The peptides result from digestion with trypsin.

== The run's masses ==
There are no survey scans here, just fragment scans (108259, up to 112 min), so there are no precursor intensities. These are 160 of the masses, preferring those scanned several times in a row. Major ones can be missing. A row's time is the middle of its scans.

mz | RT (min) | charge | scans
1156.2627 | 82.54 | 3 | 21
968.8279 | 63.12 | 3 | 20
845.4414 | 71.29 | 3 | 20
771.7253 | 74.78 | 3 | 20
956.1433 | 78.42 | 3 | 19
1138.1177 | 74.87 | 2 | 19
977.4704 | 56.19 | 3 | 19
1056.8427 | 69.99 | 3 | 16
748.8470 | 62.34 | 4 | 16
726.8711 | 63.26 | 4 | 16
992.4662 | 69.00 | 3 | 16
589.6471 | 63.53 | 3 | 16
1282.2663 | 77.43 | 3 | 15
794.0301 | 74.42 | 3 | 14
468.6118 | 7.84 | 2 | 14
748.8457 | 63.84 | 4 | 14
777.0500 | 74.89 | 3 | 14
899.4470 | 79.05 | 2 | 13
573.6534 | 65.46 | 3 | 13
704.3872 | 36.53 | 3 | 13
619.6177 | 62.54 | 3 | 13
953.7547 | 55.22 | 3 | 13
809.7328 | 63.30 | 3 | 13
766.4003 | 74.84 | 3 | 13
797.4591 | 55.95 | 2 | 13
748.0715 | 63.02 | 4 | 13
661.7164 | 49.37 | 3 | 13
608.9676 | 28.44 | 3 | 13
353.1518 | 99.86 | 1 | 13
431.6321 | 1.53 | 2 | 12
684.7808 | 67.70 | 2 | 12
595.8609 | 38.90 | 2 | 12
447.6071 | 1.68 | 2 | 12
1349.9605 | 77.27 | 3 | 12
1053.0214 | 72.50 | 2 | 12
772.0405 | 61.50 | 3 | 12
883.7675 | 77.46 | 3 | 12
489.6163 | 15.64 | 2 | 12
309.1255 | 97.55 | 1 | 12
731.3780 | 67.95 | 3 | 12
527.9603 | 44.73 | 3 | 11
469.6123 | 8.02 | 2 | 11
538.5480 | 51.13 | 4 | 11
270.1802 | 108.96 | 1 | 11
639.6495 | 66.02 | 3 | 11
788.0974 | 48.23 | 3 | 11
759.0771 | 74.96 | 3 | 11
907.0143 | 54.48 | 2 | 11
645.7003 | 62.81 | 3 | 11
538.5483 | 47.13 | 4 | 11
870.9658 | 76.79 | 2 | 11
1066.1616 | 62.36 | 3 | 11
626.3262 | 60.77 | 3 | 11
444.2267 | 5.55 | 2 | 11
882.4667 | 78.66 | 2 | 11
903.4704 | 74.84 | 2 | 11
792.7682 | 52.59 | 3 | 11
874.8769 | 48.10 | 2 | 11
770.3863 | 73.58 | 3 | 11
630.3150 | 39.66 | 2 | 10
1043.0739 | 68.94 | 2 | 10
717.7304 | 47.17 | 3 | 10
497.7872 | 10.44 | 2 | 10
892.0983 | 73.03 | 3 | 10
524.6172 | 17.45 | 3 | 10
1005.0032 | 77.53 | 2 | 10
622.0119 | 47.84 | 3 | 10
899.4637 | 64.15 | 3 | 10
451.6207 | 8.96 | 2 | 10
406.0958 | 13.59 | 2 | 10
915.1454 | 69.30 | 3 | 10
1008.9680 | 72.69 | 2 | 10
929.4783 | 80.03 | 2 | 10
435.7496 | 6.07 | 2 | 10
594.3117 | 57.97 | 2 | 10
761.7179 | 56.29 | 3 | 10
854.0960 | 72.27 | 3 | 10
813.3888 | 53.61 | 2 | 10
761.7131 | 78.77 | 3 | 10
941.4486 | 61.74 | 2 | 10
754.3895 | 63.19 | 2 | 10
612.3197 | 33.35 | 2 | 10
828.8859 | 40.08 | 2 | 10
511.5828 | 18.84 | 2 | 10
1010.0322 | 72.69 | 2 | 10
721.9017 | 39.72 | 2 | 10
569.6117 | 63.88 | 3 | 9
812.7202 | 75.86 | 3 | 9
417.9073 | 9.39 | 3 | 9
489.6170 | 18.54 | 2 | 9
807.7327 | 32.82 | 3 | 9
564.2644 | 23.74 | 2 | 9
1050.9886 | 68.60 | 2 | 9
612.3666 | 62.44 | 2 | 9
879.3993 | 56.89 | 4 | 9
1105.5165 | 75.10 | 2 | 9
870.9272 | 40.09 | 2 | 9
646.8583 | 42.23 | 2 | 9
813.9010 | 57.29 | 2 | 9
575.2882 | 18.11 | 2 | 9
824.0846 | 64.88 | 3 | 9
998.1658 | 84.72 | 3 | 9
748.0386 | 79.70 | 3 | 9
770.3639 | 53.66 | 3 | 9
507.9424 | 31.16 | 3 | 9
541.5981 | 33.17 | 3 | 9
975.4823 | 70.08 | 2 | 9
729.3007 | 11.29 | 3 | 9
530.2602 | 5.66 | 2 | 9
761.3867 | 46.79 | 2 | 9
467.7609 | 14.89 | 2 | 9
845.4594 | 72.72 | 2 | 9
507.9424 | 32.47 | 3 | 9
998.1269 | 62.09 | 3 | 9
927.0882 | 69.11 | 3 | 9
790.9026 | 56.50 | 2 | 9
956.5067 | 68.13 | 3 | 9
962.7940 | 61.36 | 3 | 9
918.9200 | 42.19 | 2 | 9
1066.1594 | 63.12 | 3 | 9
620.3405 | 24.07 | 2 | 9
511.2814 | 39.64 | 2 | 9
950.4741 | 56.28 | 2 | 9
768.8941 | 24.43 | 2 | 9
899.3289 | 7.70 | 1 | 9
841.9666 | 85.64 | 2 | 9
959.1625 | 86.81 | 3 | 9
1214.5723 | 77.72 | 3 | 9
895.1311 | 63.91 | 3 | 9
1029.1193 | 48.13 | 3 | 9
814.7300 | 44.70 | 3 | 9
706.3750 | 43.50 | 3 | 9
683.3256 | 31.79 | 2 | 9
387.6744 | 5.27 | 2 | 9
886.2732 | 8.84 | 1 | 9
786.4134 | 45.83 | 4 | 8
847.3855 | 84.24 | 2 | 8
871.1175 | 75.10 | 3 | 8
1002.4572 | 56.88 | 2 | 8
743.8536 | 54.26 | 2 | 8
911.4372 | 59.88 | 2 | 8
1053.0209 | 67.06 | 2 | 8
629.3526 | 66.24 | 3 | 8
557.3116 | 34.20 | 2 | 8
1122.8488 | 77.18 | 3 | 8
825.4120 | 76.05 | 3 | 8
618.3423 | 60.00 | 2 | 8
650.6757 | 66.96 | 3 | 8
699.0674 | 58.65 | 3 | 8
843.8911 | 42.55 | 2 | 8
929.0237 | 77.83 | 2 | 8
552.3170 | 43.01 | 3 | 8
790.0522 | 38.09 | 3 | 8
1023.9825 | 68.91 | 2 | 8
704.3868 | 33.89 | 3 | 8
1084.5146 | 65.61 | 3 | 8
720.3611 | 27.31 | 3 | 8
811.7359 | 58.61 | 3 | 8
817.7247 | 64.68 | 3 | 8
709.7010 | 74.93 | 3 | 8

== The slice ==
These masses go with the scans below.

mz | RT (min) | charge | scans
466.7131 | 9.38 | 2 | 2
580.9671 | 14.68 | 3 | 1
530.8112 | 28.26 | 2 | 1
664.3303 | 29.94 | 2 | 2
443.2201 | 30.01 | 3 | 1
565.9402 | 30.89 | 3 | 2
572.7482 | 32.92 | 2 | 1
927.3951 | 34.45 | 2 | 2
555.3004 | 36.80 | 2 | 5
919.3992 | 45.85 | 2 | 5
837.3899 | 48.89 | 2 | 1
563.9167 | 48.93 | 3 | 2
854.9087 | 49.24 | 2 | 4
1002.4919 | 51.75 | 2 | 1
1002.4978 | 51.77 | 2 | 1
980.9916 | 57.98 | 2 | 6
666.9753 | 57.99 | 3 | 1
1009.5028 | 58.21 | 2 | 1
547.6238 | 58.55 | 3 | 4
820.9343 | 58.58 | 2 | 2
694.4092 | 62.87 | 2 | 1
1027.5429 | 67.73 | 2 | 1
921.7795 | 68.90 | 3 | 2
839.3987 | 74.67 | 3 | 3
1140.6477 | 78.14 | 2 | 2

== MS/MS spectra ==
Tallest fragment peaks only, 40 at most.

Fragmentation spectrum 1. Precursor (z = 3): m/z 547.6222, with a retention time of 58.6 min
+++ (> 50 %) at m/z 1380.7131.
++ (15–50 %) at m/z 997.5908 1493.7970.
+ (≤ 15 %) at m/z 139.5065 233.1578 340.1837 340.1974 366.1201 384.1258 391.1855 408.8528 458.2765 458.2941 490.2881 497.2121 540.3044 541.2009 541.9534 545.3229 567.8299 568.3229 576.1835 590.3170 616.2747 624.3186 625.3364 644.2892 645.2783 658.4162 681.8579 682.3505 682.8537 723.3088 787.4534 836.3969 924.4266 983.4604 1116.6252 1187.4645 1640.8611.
Plausible peptides:
1. FIMDHPIEISPLTK | 0.99
Identified fragments: y4+ 458.2941, y5+ 545.3229, y6+ 658.4162, y7+ 787.4534, y9+ 997.5908, y10++ 567.8299, y11++ 625.3364, y12+ 1380.7131, y13+ 1493.7970, b5+ 644.2892, b8+ 983.4604, y9-H2O++ 490.2881, y10-H2O+ 1116.6252, y12-H2O++ 681.8579, y12-NH3++ 682.3505, b7-H2O+ 836.3969, parent-NH3+++ 541.9534, parent+ 1640.8611, int. PIE 340.1837, int. IMDH 497.2121, int. PIEIS 540.3044

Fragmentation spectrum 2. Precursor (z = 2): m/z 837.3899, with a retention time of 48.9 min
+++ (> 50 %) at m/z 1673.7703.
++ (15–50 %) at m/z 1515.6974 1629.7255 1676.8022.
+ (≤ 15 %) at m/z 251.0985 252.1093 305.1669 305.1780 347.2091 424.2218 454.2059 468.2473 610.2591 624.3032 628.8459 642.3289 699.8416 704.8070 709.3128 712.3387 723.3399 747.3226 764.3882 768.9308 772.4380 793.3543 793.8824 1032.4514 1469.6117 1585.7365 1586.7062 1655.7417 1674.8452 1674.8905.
Plausible peptides:
1. GTPC(cam)LIAVEQDYTGK and a sodium ion in place of a proton (+21.982 Da), position not fixed by the fragments | 0.40
2. other | 0.60
Identified fragments: y3+ 305.1780, y4+ 468.2473, y9+ 1032.4514, y13+ 1515.6974, b6+ 642.3289, b6-H2O+ 624.3032, parent+ 1673.7703

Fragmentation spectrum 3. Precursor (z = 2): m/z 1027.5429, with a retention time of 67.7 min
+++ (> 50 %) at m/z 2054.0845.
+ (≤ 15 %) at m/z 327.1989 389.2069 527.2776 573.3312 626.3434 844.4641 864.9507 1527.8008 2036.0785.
Plausible peptides:
1. AAALAEVNELLDRDLAGNAK | 0.90
Identified fragments: y4+ 389.2069, y6+ 573.3312, y8+ 844.4641, y14+ 1527.8008, b4+ 327.1989, b6+ 527.2776, b7+ 626.3434

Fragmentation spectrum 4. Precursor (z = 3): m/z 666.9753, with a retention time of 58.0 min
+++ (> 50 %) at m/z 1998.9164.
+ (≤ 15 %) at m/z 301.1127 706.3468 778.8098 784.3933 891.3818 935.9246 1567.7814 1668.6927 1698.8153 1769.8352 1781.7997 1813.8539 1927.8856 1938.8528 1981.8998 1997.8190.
Plausible peptides: unknown

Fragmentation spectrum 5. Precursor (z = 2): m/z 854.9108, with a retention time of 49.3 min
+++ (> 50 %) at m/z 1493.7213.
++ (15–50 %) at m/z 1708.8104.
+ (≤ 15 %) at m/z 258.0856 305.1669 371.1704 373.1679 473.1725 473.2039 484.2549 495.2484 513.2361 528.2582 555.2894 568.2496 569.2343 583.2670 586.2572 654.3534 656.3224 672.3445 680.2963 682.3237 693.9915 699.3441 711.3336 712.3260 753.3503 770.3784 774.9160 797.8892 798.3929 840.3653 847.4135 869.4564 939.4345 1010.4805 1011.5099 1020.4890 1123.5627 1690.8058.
Plausible peptides:
1. (cam)-GTPC(cam)LIAVEQDYTGK | 0.85
2. other | 0.15
Identified fragments: y5+ 583.2670, y6+ 711.3336, y7+ 840.3653, y8+ 939.4345, y9+ 1010.4805, y10+ 1123.5627, y13+ 1493.7213, y14++ 797.8892, b4+ 473.1725, b5+ 586.2572, b6+ 699.3441, b7+ 770.3784, b8+ 869.4564, b5-H2O+ 568.2496, parent+ 1708.8104, int. PC(cam)L 371.1704, int. PC(cam)LI 484.2549, int. PC(cam)LIA 555.2894, y14++ M+1 798.3929

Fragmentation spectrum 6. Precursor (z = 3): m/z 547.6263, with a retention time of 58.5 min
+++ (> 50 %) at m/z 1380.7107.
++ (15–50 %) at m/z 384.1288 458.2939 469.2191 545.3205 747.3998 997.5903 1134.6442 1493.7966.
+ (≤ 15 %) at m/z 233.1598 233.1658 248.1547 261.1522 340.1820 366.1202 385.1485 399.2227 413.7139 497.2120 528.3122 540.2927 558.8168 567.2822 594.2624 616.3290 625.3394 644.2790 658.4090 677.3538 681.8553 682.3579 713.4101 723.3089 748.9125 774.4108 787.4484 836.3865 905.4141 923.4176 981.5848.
Same precursor as scan 1 and at about the same time. Recurring here: that scan's y4+, y5+, y6+, y7+, y9+, y11++, y12+ and y13+.
Plausible peptides:
1. FIMDHPIEISPLTK | 0.99
Identified fragments: y4+ 458.2939, y5+ 545.3205, y6+ 658.4090, y7+ 787.4484, y9+ 997.5903, y10+ 1134.6442, y11++ 625.3394, y12+ 1380.7107, y13+ 1493.7966, y13++ 747.3998, b5+ 644.2790, y10-H2O++ 558.8168, y11-H2O++ 616.3290, y12-H2O++ 681.8553, a2+ 233.1658, int. PIE 340.1820, int. MDH 384.1288, int. SPLT 399.2227, int. IMDH 497.2120, y12-H2O++ M+1 682.3579

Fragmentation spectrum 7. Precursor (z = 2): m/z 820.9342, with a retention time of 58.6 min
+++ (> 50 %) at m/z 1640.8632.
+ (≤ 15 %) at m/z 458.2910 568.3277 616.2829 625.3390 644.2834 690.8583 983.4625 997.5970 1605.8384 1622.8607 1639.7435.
The same neutral mass as scan 6, in a different charge state and at about the same time. Recurring here: scan 6's b5+, y4+, y9+ and y11++.
Plausible peptides:
1. FIMDHPIEISPLTK | 0.90
Identified fragments: y4+ 458.2910, y9+ 997.5970, y11++ 625.3390, y12++ 690.8583, b5+ 644.2834, b8+ 983.4625, parent+ 1640.8632

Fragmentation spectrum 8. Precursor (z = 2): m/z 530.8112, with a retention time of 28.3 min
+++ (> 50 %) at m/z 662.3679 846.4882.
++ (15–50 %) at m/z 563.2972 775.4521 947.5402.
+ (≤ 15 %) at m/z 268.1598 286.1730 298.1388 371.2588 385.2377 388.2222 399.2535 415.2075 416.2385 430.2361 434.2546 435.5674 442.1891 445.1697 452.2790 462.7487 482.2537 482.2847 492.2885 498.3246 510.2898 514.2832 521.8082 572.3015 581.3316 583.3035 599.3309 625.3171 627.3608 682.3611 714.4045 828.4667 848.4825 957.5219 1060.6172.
Plausible peptides:
1. LATIVERMK | 0.85
2. LTAIVERMK | 0.10
Two adjacent residues could be the other way round.
Identified fragments (top candidate): y3+ 434.2546, y4+ 563.2972, y5+ 662.3679, y6+ 775.4521, y6++ 388.2222, y8+ 947.5402, b3+ 286.1730, b4+ 399.2535, b5+ 498.3246, b6+ 627.3608, y7-NH3++ 430.2361, parent-H2O++ 521.8082, parent+ 1060.6172

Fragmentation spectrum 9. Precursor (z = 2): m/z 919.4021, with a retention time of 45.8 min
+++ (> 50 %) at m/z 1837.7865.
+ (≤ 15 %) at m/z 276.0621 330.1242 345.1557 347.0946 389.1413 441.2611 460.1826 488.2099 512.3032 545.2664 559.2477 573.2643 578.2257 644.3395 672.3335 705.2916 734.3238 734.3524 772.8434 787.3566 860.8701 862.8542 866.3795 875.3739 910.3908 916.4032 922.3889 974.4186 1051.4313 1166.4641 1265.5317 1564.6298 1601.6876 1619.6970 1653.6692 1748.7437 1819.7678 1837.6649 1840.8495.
Plausible peptides:
1. IAC(cam)DLVDEGMRTEEEA | 0.99
Identified fragments: y5+ 578.2257, y6+ 734.3238, y8+ 922.3889, y9+ 1051.4313, y10+ 1166.4641, y11+ 1265.5317, y14+ 1653.6692, y15++ 862.8542, b3+ 345.1557, b4+ 460.1826, b5+ 573.2643, b6+ 672.3335, b7+ 787.3566, b8+ 916.4032, b14+ 1619.6970, b15+ 1748.7437, y3-H2O+ 330.1242, b14-H2O+ 1601.6876, a6+ 644.3395, parent-H2O++ 910.3908, parent+ 1837.7865, int. C(cam)D 276.0621

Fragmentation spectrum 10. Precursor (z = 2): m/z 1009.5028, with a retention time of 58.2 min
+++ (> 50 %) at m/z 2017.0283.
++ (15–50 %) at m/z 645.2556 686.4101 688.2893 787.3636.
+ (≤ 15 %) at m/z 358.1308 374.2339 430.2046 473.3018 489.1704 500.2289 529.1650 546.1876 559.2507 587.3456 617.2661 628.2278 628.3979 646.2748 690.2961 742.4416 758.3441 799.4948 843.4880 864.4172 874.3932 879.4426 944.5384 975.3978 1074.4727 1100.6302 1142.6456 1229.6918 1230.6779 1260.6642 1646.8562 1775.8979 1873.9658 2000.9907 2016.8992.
Plausible peptides:
1. (cam)-ANDMGVIC(cam)GVTTNPSLIAK | 0.75
2. other | 0.25
Identified fragments: y6+ 628.3979, y7+ 742.4416, y8+ 843.4880, y9+ 944.5384, y11+ 1100.6302, y12+ 1260.6642, y17+ 1775.8979, b3+ 358.1308, b4+ 489.1704, b5+ 546.1876, b6+ 645.2556, b7+ 758.3441, b9+ 975.3978, b10+ 1074.4727, y17-H2O++ 879.4426, b5-NH3+ 529.1650, b6-NH3+ 628.2278, a6+ 617.2661

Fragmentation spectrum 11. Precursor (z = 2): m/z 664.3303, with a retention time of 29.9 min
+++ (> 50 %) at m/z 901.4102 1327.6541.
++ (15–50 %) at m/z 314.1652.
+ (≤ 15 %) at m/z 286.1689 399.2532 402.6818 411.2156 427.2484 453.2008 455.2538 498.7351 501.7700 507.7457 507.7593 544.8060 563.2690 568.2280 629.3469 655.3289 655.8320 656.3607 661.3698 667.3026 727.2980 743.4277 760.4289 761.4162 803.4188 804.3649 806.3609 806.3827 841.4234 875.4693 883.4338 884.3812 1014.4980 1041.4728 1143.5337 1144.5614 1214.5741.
Plausible peptides:
1. LAEIPHVDYDR | 0.99
Identified fragments: y3+ 453.2008, y4+ 568.2280, y5+ 667.3026, y6+ 804.3649, y6++ 402.6818, y7+ 901.4102, y8+ 1014.4980, y8++ 507.7593, y9+ 1143.5337, y10+ 1214.5741, b3+ 314.1652, b4+ 427.2484, b6+ 661.3698, b7+ 760.4289, b8+ 875.4693, y7-NH3+ 884.3812, y9-H2O++ 563.2690, a3+ 286.1689, parent-H2O++ 655.3289, parent-NH3++ 655.8320, parent+ 1327.6541, int. PHVDYD 727.2980

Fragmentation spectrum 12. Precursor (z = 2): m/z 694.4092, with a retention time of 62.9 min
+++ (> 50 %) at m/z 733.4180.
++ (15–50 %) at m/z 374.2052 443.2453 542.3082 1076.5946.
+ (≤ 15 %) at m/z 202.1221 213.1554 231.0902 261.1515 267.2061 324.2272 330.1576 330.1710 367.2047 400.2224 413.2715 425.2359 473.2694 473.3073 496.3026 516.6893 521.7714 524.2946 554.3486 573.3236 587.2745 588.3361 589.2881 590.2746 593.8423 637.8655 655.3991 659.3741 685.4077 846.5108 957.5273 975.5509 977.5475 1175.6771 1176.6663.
Plausible peptides:
1. IVVTELPYLVNK | 0.99
Identified fragments: y2+ 261.1515, y4+ 473.3073, y6+ 733.4180, y7+ 846.5108, y8+ 975.5509, y9+ 1076.5946, y10+ 1175.6771, y10++ 588.3361, y11++ 637.8655, b4+ 413.2715, b5+ 542.3082, b6+ 655.3991, y8-H2O+ 957.5273, parent-H2O++ 685.4077, int. LPY 374.2052, int. VTEL 443.2453

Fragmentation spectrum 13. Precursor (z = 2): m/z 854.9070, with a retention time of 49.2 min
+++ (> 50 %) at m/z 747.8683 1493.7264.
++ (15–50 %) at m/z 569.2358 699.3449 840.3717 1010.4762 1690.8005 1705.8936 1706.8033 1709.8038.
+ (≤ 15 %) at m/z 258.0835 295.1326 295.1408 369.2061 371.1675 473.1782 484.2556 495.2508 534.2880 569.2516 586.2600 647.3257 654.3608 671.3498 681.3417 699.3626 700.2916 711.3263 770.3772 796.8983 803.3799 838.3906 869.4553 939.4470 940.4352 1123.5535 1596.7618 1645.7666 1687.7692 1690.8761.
Same precursor as scan 5 and at about the same time. The peaks in common include scan 5's b7+, b8+, y6+, y7+, y8+, y9+, y10+ and y13+.
Plausible peptides:
1. (cam)-GTPC(cam)LIAVEQDYTGK | 0.70
2. other | 0.30
Identified fragments: y6+ 711.3263, y7+ 840.3717, y8+ 939.4470, y9+ 1010.4762, y10+ 1123.5535, y13+ 1493.7264, b4+ 473.1782, b5+ 586.2600, b6+ 699.3449, b7+ 770.3772, b8+ 869.4553, b3-H2O+ 295.1408, b6-H2O+ 681.3417, a6+ 671.3498, int. PC(cam)LI 484.2556, int. PC(cam)LIAV 654.3608

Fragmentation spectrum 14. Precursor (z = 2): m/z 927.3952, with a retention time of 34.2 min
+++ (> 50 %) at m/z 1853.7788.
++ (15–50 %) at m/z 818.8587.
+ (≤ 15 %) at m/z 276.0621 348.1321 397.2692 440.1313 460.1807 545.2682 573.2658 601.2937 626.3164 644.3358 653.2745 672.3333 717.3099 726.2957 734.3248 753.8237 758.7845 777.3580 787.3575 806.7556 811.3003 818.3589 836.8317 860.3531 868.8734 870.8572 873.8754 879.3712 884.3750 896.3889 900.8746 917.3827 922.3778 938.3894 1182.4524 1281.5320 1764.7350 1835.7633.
Relative to scan 9, this peptide measures about 15.99 Da heavier. Recurring here: scan 9's b4+, b5+, b6+, b7+ and y6+. Shifted by that mass, divided by the ion's charge: scan 9's b15+ to 1764.7350, y8+ to 938.3894, y10+ to 1182.4524, y11+ to 1281.5320, y15++ to 870.8572.
Plausible peptides:
1. IAC(cam)DLVDEGM(ox)RTEEEA | 0.99
Identified fragments: y3+ 348.1321, y6+ 734.3248, y8+ 938.3894, y10+ 1182.4524, y11+ 1281.5320, y15++ 870.8572, b4+ 460.1807, b5+ 573.2658, b6+ 672.3333, b7+ 787.3575, b13++ 753.8237, b14++ 818.3589, b15+ 1764.7350, y6-NH3+ 717.3099, b15-H2O++ 873.8754, a5+ 545.2682, a6+ 644.3358, parent+ 1853.7788

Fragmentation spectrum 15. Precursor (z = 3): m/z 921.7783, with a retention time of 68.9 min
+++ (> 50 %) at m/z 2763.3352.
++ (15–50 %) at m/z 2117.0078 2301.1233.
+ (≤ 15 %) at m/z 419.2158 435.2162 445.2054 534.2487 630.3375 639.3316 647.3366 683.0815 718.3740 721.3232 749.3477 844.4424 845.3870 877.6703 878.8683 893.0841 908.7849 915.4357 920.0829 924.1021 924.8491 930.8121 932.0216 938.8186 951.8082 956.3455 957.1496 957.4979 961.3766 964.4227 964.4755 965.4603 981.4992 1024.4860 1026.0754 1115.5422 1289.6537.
Plausible peptides:
1. FESVAIAEPMLGEVGDDATVINDDKK | 0.60
2. other | 0.40
Identified fragments: y20+ 2117.0078, y21++ 1115.5422, y22+ 2301.1233, b5+ 534.2487, b6+ 647.3366, b7+ 718.3740, b4-H2O+ 445.2054, parent+ 2763.3352

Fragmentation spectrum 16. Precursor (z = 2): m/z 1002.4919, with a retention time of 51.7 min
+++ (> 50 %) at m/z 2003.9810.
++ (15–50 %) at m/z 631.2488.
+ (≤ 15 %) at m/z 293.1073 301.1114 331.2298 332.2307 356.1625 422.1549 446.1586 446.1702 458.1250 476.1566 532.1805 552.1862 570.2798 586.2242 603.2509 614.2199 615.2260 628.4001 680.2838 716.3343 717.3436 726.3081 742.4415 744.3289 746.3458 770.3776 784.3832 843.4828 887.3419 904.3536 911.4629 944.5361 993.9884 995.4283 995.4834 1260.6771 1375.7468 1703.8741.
Plausible peptides: unidentified

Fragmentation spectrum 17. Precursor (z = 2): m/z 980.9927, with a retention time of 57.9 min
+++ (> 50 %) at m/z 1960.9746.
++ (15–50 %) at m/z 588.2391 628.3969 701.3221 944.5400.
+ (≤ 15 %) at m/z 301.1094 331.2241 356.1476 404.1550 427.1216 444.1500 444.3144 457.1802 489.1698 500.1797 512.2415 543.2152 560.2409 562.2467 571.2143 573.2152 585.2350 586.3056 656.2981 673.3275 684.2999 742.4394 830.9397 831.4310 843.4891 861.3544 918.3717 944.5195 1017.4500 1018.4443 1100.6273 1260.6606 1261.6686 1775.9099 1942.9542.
Plausible peptides:
1. ANDMGVIC(cam)GVTTNPSLIAK | 0.99
Identified fragments: y4+ 444.3144, y6+ 628.3969, y7+ 742.4394, y8+ 843.4891, y9+ 944.5400, y11+ 1100.6273, y12+ 1260.6606, y16++ 830.9397, y17+ 1775.9099, b3+ 301.1094, b5+ 489.1698, b6+ 588.2391, b7+ 701.3221, b8+ 861.3544, b9+ 918.3717, b10+ 1017.4500, b6-NH3+ 571.2143, b7-NH3+ 684.2999, a7+ 673.3275, parent+ 1960.9746, y12+ M+1 1261.6686

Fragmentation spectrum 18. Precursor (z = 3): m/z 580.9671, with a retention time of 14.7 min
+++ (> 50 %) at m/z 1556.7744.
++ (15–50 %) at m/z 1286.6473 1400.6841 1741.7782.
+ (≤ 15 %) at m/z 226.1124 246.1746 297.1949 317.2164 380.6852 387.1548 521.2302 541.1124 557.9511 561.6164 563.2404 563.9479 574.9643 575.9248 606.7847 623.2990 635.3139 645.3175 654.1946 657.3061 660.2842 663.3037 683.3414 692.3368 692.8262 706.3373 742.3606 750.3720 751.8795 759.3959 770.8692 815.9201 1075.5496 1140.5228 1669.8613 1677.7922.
Plausible peptides:
1. AIGVNPNC(cam)KNQEVAVK | 0.99
Identified fragments: y3+ 317.2164, y9+ 1075.5496, y11+ 1286.6473, y12+ 1400.6841, y13++ 750.3720, y14+ 1556.7744, y15+ 1669.8613, y11-NH3++ 635.3139, y12-NH3++ 692.3368, parent-H2O+++ 574.9643

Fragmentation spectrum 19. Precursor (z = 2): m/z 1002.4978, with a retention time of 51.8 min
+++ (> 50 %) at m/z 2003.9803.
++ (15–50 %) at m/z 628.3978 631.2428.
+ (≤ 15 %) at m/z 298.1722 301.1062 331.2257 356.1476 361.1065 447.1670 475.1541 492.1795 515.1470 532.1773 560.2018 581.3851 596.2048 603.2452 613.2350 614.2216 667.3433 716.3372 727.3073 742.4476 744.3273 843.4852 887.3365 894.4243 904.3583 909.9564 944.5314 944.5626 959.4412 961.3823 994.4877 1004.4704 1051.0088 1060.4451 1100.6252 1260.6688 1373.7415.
Plausible peptides:
1. (carb)-ANDMGVIC(cam)GVTTNPSLIAK | 0.35
2. other | 0.65
Identified fragments: y3+ 331.2257, y6+ 628.3978, y7+ 742.4476, y8+ 843.4852, y9+ 944.5314, y11+ 1100.6252, y12+ 1260.6688, y13+ 1373.7415, b4+ 475.1541, b5+ 532.1773, b6+ 631.2428, b7+ 744.3273, b8+ 904.3583, b9+ 961.3823, b10+ 1060.4451, b5-NH3+ 515.1470, b6-H2O+ 613.2350, b6-NH3+ 614.2216, b7-NH3+ 727.3073, b8-NH3+ 887.3365, a7+ 716.3372, parent+ 2003.9803, int. PSL 298.1722

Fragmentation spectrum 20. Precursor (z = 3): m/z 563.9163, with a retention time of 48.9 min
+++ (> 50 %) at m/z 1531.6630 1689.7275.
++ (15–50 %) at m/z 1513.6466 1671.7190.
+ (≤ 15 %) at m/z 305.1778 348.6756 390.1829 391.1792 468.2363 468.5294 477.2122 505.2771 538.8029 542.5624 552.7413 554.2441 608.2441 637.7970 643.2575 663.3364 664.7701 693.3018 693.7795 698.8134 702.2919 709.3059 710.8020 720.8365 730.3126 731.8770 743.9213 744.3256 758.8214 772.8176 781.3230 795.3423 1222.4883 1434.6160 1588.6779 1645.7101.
Plausible peptides: no reliable match

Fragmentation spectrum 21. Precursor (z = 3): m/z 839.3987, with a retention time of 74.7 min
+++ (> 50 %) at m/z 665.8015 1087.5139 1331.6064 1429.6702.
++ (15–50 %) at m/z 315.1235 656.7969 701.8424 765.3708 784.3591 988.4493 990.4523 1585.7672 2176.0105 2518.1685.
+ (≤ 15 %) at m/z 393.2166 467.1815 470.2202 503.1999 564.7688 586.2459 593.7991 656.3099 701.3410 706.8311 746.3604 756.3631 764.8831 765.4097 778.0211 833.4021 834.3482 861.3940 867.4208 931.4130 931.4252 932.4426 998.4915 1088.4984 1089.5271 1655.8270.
Plausible peptides:
1. DAQSTTEKPVASDVVGFEDFFAR | 0.90
Identified fragments: y6+ 784.3591, y7+ 931.4252, y8+ 988.4493, y9+ 1087.5139, y10++ 593.7991, y15+ 1655.8270, b5+ 503.1999, b8+ 861.3940, b13++ 665.8015, b14+ 1429.6702, b15++ 764.8831, b16+ 1585.7672, y18-H2O++ 998.4915, b6-H2O+ 586.2459, b13-H2O++ 656.7969, b14-NH3++ 706.8311, b15-NH3++ 756.3631, parent-H2O+++ 833.4021, int. PVASD 470.2202

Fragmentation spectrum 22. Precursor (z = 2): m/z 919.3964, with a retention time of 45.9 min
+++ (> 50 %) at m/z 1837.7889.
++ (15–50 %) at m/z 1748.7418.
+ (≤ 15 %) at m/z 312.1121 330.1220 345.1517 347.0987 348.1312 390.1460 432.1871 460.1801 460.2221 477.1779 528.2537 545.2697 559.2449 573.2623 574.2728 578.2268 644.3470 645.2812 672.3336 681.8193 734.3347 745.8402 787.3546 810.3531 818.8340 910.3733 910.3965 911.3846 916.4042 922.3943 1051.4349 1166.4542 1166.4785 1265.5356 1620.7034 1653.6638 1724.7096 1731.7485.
Same precursor as scan 9 and at about the same time. Shared peaks include scan 9's b15+, y5+, y6+, y8+, y9+, y10+, y11+ and y14+.
Plausible peptides:
1. IAC(cam)DLVDEGMRTEEEA | 0.99
Identified fragments: y4+ 477.1779, y5+ 578.2268, y6+ 734.3347, y8+ 922.3943, y9+ 1051.4349, y10+ 1166.4542, y11+ 1265.5356, y14+ 1653.6638, y15+ 1724.7096, b4+ 460.1801, b5+ 573.2623, b6+ 672.3336, b7+ 787.3546, b8+ 916.4042, b13++ 745.8402, b14++ 810.3531, b15+ 1748.7418, y14-NH3++ 818.8340, b15-NH3+ 1731.7485, a4+ 432.1871, a5+ 545.2697, parent-H2O++ 910.3965, parent+ 1837.7889, int. AC(cam)D 347.0987

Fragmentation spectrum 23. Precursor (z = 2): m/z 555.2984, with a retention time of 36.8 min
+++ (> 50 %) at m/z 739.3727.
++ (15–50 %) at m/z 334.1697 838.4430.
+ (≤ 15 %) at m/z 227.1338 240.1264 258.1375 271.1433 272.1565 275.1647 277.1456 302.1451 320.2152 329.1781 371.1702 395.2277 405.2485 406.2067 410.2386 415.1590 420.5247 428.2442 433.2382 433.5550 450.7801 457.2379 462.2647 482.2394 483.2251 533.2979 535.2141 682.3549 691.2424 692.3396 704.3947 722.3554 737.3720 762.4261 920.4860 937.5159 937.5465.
Plausible peptides:
1. TAVVGYLMQK | 0.99
Identified fragments: y2+ 275.1647, y3+ 406.2067, y5+ 682.3549, y6+ 739.3727, y7+ 838.4430, y8+ 937.5159, b3+ 272.1565, b5+ 428.2442, b7+ 704.3947, y2-NH3+ 258.1375, y6-NH3+ 722.3554, y8-NH3+ 920.4860, b5-H2O+ 410.2386, int. VGYL 433.2382

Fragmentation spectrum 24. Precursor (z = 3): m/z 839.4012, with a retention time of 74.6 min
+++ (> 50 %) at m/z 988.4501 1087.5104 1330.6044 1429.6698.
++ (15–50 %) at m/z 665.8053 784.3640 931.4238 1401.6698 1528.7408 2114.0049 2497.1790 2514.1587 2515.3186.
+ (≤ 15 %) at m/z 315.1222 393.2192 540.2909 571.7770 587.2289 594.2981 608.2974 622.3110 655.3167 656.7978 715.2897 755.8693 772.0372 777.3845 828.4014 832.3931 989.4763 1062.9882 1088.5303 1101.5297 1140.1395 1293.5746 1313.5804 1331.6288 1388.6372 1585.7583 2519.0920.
Same precursor as scan 21 and at about the same time. The peaks in common include scan 21's b13++, b14+, b16+, y6+, y7+, y8+ and y9+.
Plausible peptides:
1. DAQSTTEKPVASDVVGFEDFFAR | 0.99
Identified fragments: y3+ 393.2192, y4+ 540.2909, y5+ 655.3167, y6+ 784.3640, y7+ 931.4238, y8+ 988.4501, y9+ 1087.5104, y12+ 1388.6372, y15++ 828.4014, y20++ 1101.5297, b12++ 608.2974, b13+ 1330.6044, b13++ 665.8053, b14+ 1429.6698, b15+ 1528.7408, b16+ 1585.7583, b6-NH3+ 587.2289, b7-H2O+ 715.2897, b13-NH3+ 1313.5804, b13-H2O++ 656.7978, b15-H2O++ 755.8693, a14+ 1401.6698

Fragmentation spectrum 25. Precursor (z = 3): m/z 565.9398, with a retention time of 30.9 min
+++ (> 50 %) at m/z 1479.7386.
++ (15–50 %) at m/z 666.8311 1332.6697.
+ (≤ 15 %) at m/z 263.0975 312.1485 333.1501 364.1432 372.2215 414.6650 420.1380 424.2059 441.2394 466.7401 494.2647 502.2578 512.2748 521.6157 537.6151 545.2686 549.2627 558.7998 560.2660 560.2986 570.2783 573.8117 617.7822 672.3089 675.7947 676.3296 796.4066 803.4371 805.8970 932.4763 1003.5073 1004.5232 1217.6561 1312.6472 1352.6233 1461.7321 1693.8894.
Plausible peptides:
1. SEFDTLAEYKEHVK | 0.99
Identified fragments: y4+ 512.2748, y6+ 803.4371, y7+ 932.4763, y7++ 466.7401, y8+ 1003.5073, y8++ 502.2578, y9++ 558.7998, y10+ 1217.6561, y11+ 1332.6697, y11++ 666.8311, y12+ 1479.7386, b3+ 364.1432, y4-H2O+ 494.2647, y12-H2O+ 1461.7321, parent-NH3+++ 560.2660, int. FD 263.0975

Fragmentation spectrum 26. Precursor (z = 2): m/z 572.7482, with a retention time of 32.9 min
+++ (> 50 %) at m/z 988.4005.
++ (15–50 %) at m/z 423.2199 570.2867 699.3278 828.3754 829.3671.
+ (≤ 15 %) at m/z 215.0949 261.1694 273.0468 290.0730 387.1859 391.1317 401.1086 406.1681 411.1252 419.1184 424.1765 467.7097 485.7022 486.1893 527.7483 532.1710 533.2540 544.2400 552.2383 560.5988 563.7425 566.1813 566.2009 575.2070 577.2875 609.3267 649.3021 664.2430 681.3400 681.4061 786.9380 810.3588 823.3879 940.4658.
Plausible peptides:
1. GVC(cam)EEFFEK | 0.99
Identified fragments: y3+ 423.2199, y4+ 570.2867, y5+ 699.3278, y6+ 828.3754, y7+ 988.4005, y8++ 544.2400, b5+ 575.2070, y6-H2O+ 810.3588, y7-H2O++ 485.7022, y7-NH3++ 486.1893, parent-H2O++ 563.7425, int. C(cam)EE-H2O 401.1086, int. C(cam)EE 419.1184

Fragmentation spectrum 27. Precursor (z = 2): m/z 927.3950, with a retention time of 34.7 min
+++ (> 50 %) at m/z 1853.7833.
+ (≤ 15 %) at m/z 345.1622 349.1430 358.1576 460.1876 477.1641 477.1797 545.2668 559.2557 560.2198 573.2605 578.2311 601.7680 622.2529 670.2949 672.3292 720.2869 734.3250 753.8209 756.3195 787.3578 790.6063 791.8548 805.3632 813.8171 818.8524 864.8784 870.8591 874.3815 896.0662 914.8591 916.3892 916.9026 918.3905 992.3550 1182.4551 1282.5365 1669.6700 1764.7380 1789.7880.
Same precursor as scan 14 and at about the same time. Recurring here: scan 14's b5+, b6+, b7+, b13++, b15+, y6+, y10+ and y15++.
Plausible peptides:
1. IAC(cam)DLVDEGM(ox)RTEEEA | 0.99
Identified fragments: y4+ 477.1797, y5+ 578.2311, y6+ 734.3250, y10+ 1182.4551, y14+ 1669.6700, y15++ 870.8591, b3+ 345.1622, b4+ 460.1876, b5+ 573.2605, b6+ 672.3292, b7+ 787.3578, b13++ 753.8209, b15+ 1764.7380, y5-H2O+ 560.2198, parent-H2O++ 918.3905, parent+ 1853.7833

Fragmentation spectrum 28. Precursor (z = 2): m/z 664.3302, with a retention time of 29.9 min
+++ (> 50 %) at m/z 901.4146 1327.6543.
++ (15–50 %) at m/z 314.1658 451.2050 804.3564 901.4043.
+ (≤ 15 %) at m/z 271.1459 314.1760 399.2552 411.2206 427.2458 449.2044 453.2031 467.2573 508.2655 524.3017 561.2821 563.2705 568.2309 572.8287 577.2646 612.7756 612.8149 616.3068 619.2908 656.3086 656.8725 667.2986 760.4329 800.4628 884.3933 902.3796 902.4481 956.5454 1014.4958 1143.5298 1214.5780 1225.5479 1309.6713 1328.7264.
Same precursor as scan 11 and at about the same time. Shared peaks include that scan's y3+, y4+, y5+, y6+, y7+, y8+, y9+ and y10+.
Plausible peptides:
1. LAEIPHVDYDR | 0.99
Identified fragments: y3+ 453.2031, y4+ 568.2309, y5+ 667.2986, y6+ 804.3564, y7+ 901.4146, y7++ 451.2050, y8+ 1014.4958, y9+ 1143.5298, y10+ 1214.5780, b3+ 314.1760, b4+ 427.2458, b5+ 524.3017, b7+ 760.4329, b10++ 577.2646, y7-NH3+ 884.3933, y9-H2O++ 563.2705, a4+ 399.2552, parent+ 1327.6543, int. AEI 314.1658, int. AEIP 411.2206

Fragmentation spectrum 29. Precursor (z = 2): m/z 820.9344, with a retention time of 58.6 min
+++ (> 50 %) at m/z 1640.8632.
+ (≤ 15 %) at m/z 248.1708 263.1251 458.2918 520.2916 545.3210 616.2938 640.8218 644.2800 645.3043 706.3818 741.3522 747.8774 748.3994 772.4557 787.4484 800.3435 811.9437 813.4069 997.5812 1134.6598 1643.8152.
Same precursor as scan 7 and at about the same time. Recurring here: scan 7's b5+, y4+ and y9+.
Plausible peptides:
1. FIMDHPIEISPLTK | 0.90
Identified fragments: y4+ 458.2918, y5+ 545.3210, y7+ 787.4484, y9+ 997.5812, y10+ 1134.6598, b5+ 644.2800, b11++ 640.8218, b13++ 747.8774, parent+ 1640.8632

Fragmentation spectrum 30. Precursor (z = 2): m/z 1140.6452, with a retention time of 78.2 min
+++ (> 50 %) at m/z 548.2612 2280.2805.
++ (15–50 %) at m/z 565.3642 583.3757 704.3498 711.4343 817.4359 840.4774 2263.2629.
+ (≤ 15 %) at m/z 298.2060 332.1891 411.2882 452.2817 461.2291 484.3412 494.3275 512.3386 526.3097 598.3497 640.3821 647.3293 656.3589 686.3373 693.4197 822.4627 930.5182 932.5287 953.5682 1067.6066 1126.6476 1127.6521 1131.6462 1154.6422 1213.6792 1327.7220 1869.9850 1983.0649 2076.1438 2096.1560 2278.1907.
Plausible peptides:
1. AILLTAQELNSPVILGVSEGAGK | 0.99
Identified fragments: y4+ 332.1891, y5+ 461.2291, y6+ 548.2612, y7+ 647.3293, y8+ 704.3498, y9+ 817.4359, y10+ 930.5182, y12+ 1126.6476, y13+ 1213.6792, y14+ 1327.7220, y19+ 1869.9850, y20+ 1983.0649, y21+ 2096.1560, b3+ 298.2060, b4+ 411.2882, b5+ 512.3386, b6+ 583.3757, b7+ 711.4343, b8+ 840.4774, b9+ 953.5682, b10+ 1067.6066, b11+ 1154.6422, y8-H2O+ 686.3373, b5-H2O+ 494.3275, b6-H2O+ 565.3642, b7-H2O+ 693.4197, b8-H2O+ 822.4627, parent-H2O++ 1131.6462, parent+ 2280.2805, y12+ M+1 1127.6521

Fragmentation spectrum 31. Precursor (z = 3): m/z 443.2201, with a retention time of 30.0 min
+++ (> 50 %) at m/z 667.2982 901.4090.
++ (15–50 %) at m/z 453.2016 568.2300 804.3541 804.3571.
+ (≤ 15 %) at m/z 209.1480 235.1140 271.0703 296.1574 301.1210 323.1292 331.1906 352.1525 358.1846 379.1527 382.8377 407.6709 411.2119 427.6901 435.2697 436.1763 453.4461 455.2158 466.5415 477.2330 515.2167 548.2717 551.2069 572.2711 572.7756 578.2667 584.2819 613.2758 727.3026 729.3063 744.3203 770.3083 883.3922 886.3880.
Same neutral mass as scan 28, in a different charge state and at about the same time. Shared peaks include scan 28's y3+, y4+, y5+, y6+ and y7+.
Plausible peptides:
1. LAEIPHVDYDR | 0.99
Identified fragments: y3+ 453.2016, y4+ 568.2300, y5+ 667.2982, y6+ 804.3571, y7+ 901.4090, y9++ 572.2711, y3-NH3+ 436.1763, y4-NH3+ 551.2069, y7-H2O+ 883.3922, b3-H2O+ 296.1574, int. HVDY 515.2167, int. PHVDYD 727.3026, y9++ M+1 572.7756

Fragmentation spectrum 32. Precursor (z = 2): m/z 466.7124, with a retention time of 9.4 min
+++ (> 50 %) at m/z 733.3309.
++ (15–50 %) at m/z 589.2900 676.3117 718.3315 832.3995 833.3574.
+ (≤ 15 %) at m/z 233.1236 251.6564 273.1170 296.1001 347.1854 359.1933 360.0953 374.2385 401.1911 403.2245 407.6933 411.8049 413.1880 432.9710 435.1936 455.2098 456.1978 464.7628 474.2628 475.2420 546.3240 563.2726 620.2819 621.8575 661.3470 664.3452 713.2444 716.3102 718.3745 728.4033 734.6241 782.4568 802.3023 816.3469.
Plausible peptides:
1. VDEDALDR | 0.95
Identified fragments: y3+ 403.2245, y4+ 474.2628, y5+ 589.2900, y6+ 718.3315, y7+ 833.3574, y2-NH3+ 273.1170

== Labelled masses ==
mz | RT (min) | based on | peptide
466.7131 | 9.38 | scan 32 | VDEDALDR
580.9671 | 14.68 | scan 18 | AIGVNPNC(cam)KNQEVAVK
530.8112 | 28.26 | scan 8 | LATIVERMK
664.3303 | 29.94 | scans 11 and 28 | LAEIPHVDYDR
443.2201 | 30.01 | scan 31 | LAEIPHVDYDR
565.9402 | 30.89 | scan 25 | SEFDTLAEYKEHVK
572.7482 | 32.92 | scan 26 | GVC(cam)EEFFEK
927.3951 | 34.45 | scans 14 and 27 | IAC(cam)DLVDEGM(ox)RTEEEA
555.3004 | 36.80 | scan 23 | TAVVGYLMQK
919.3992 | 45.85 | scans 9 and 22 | IAC(cam)DLVDEGMRTEEEA
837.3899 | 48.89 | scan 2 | GTPC(cam)LIAVEQDYTGK, carrying a sodium ion in place of a proton (+21.982 Da) at an undetermined site (only a guess)
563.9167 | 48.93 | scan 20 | unknown
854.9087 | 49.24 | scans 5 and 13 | (cam)-GTPC(cam)LIAVEQDYTGK
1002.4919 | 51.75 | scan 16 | unknown
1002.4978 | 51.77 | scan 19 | (carb)-ANDMGVIC(cam)GVTTNPSLIAK (only a guess)
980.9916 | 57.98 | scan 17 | ANDMGVIC(cam)GVTTNPSLIAK
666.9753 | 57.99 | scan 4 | unknown
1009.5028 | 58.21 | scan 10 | (cam)-ANDMGVIC(cam)GVTTNPSLIAK (uncertain)
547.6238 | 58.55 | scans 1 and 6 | FIMDHPIEISPLTK
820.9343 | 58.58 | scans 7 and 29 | FIMDHPIEISPLTK
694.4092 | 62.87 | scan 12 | IVVTELPYLVNK
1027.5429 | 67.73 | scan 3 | AAALAEVNELLDRDLAGNAK
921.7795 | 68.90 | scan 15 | FESVAIAEPMLGEVGDDATVINDDKK (uncertain)
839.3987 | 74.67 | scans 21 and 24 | DAQSTTEKPVASDVVGFEDFFAR
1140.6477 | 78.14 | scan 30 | AILLTAQELNSPVILGVSEGAGK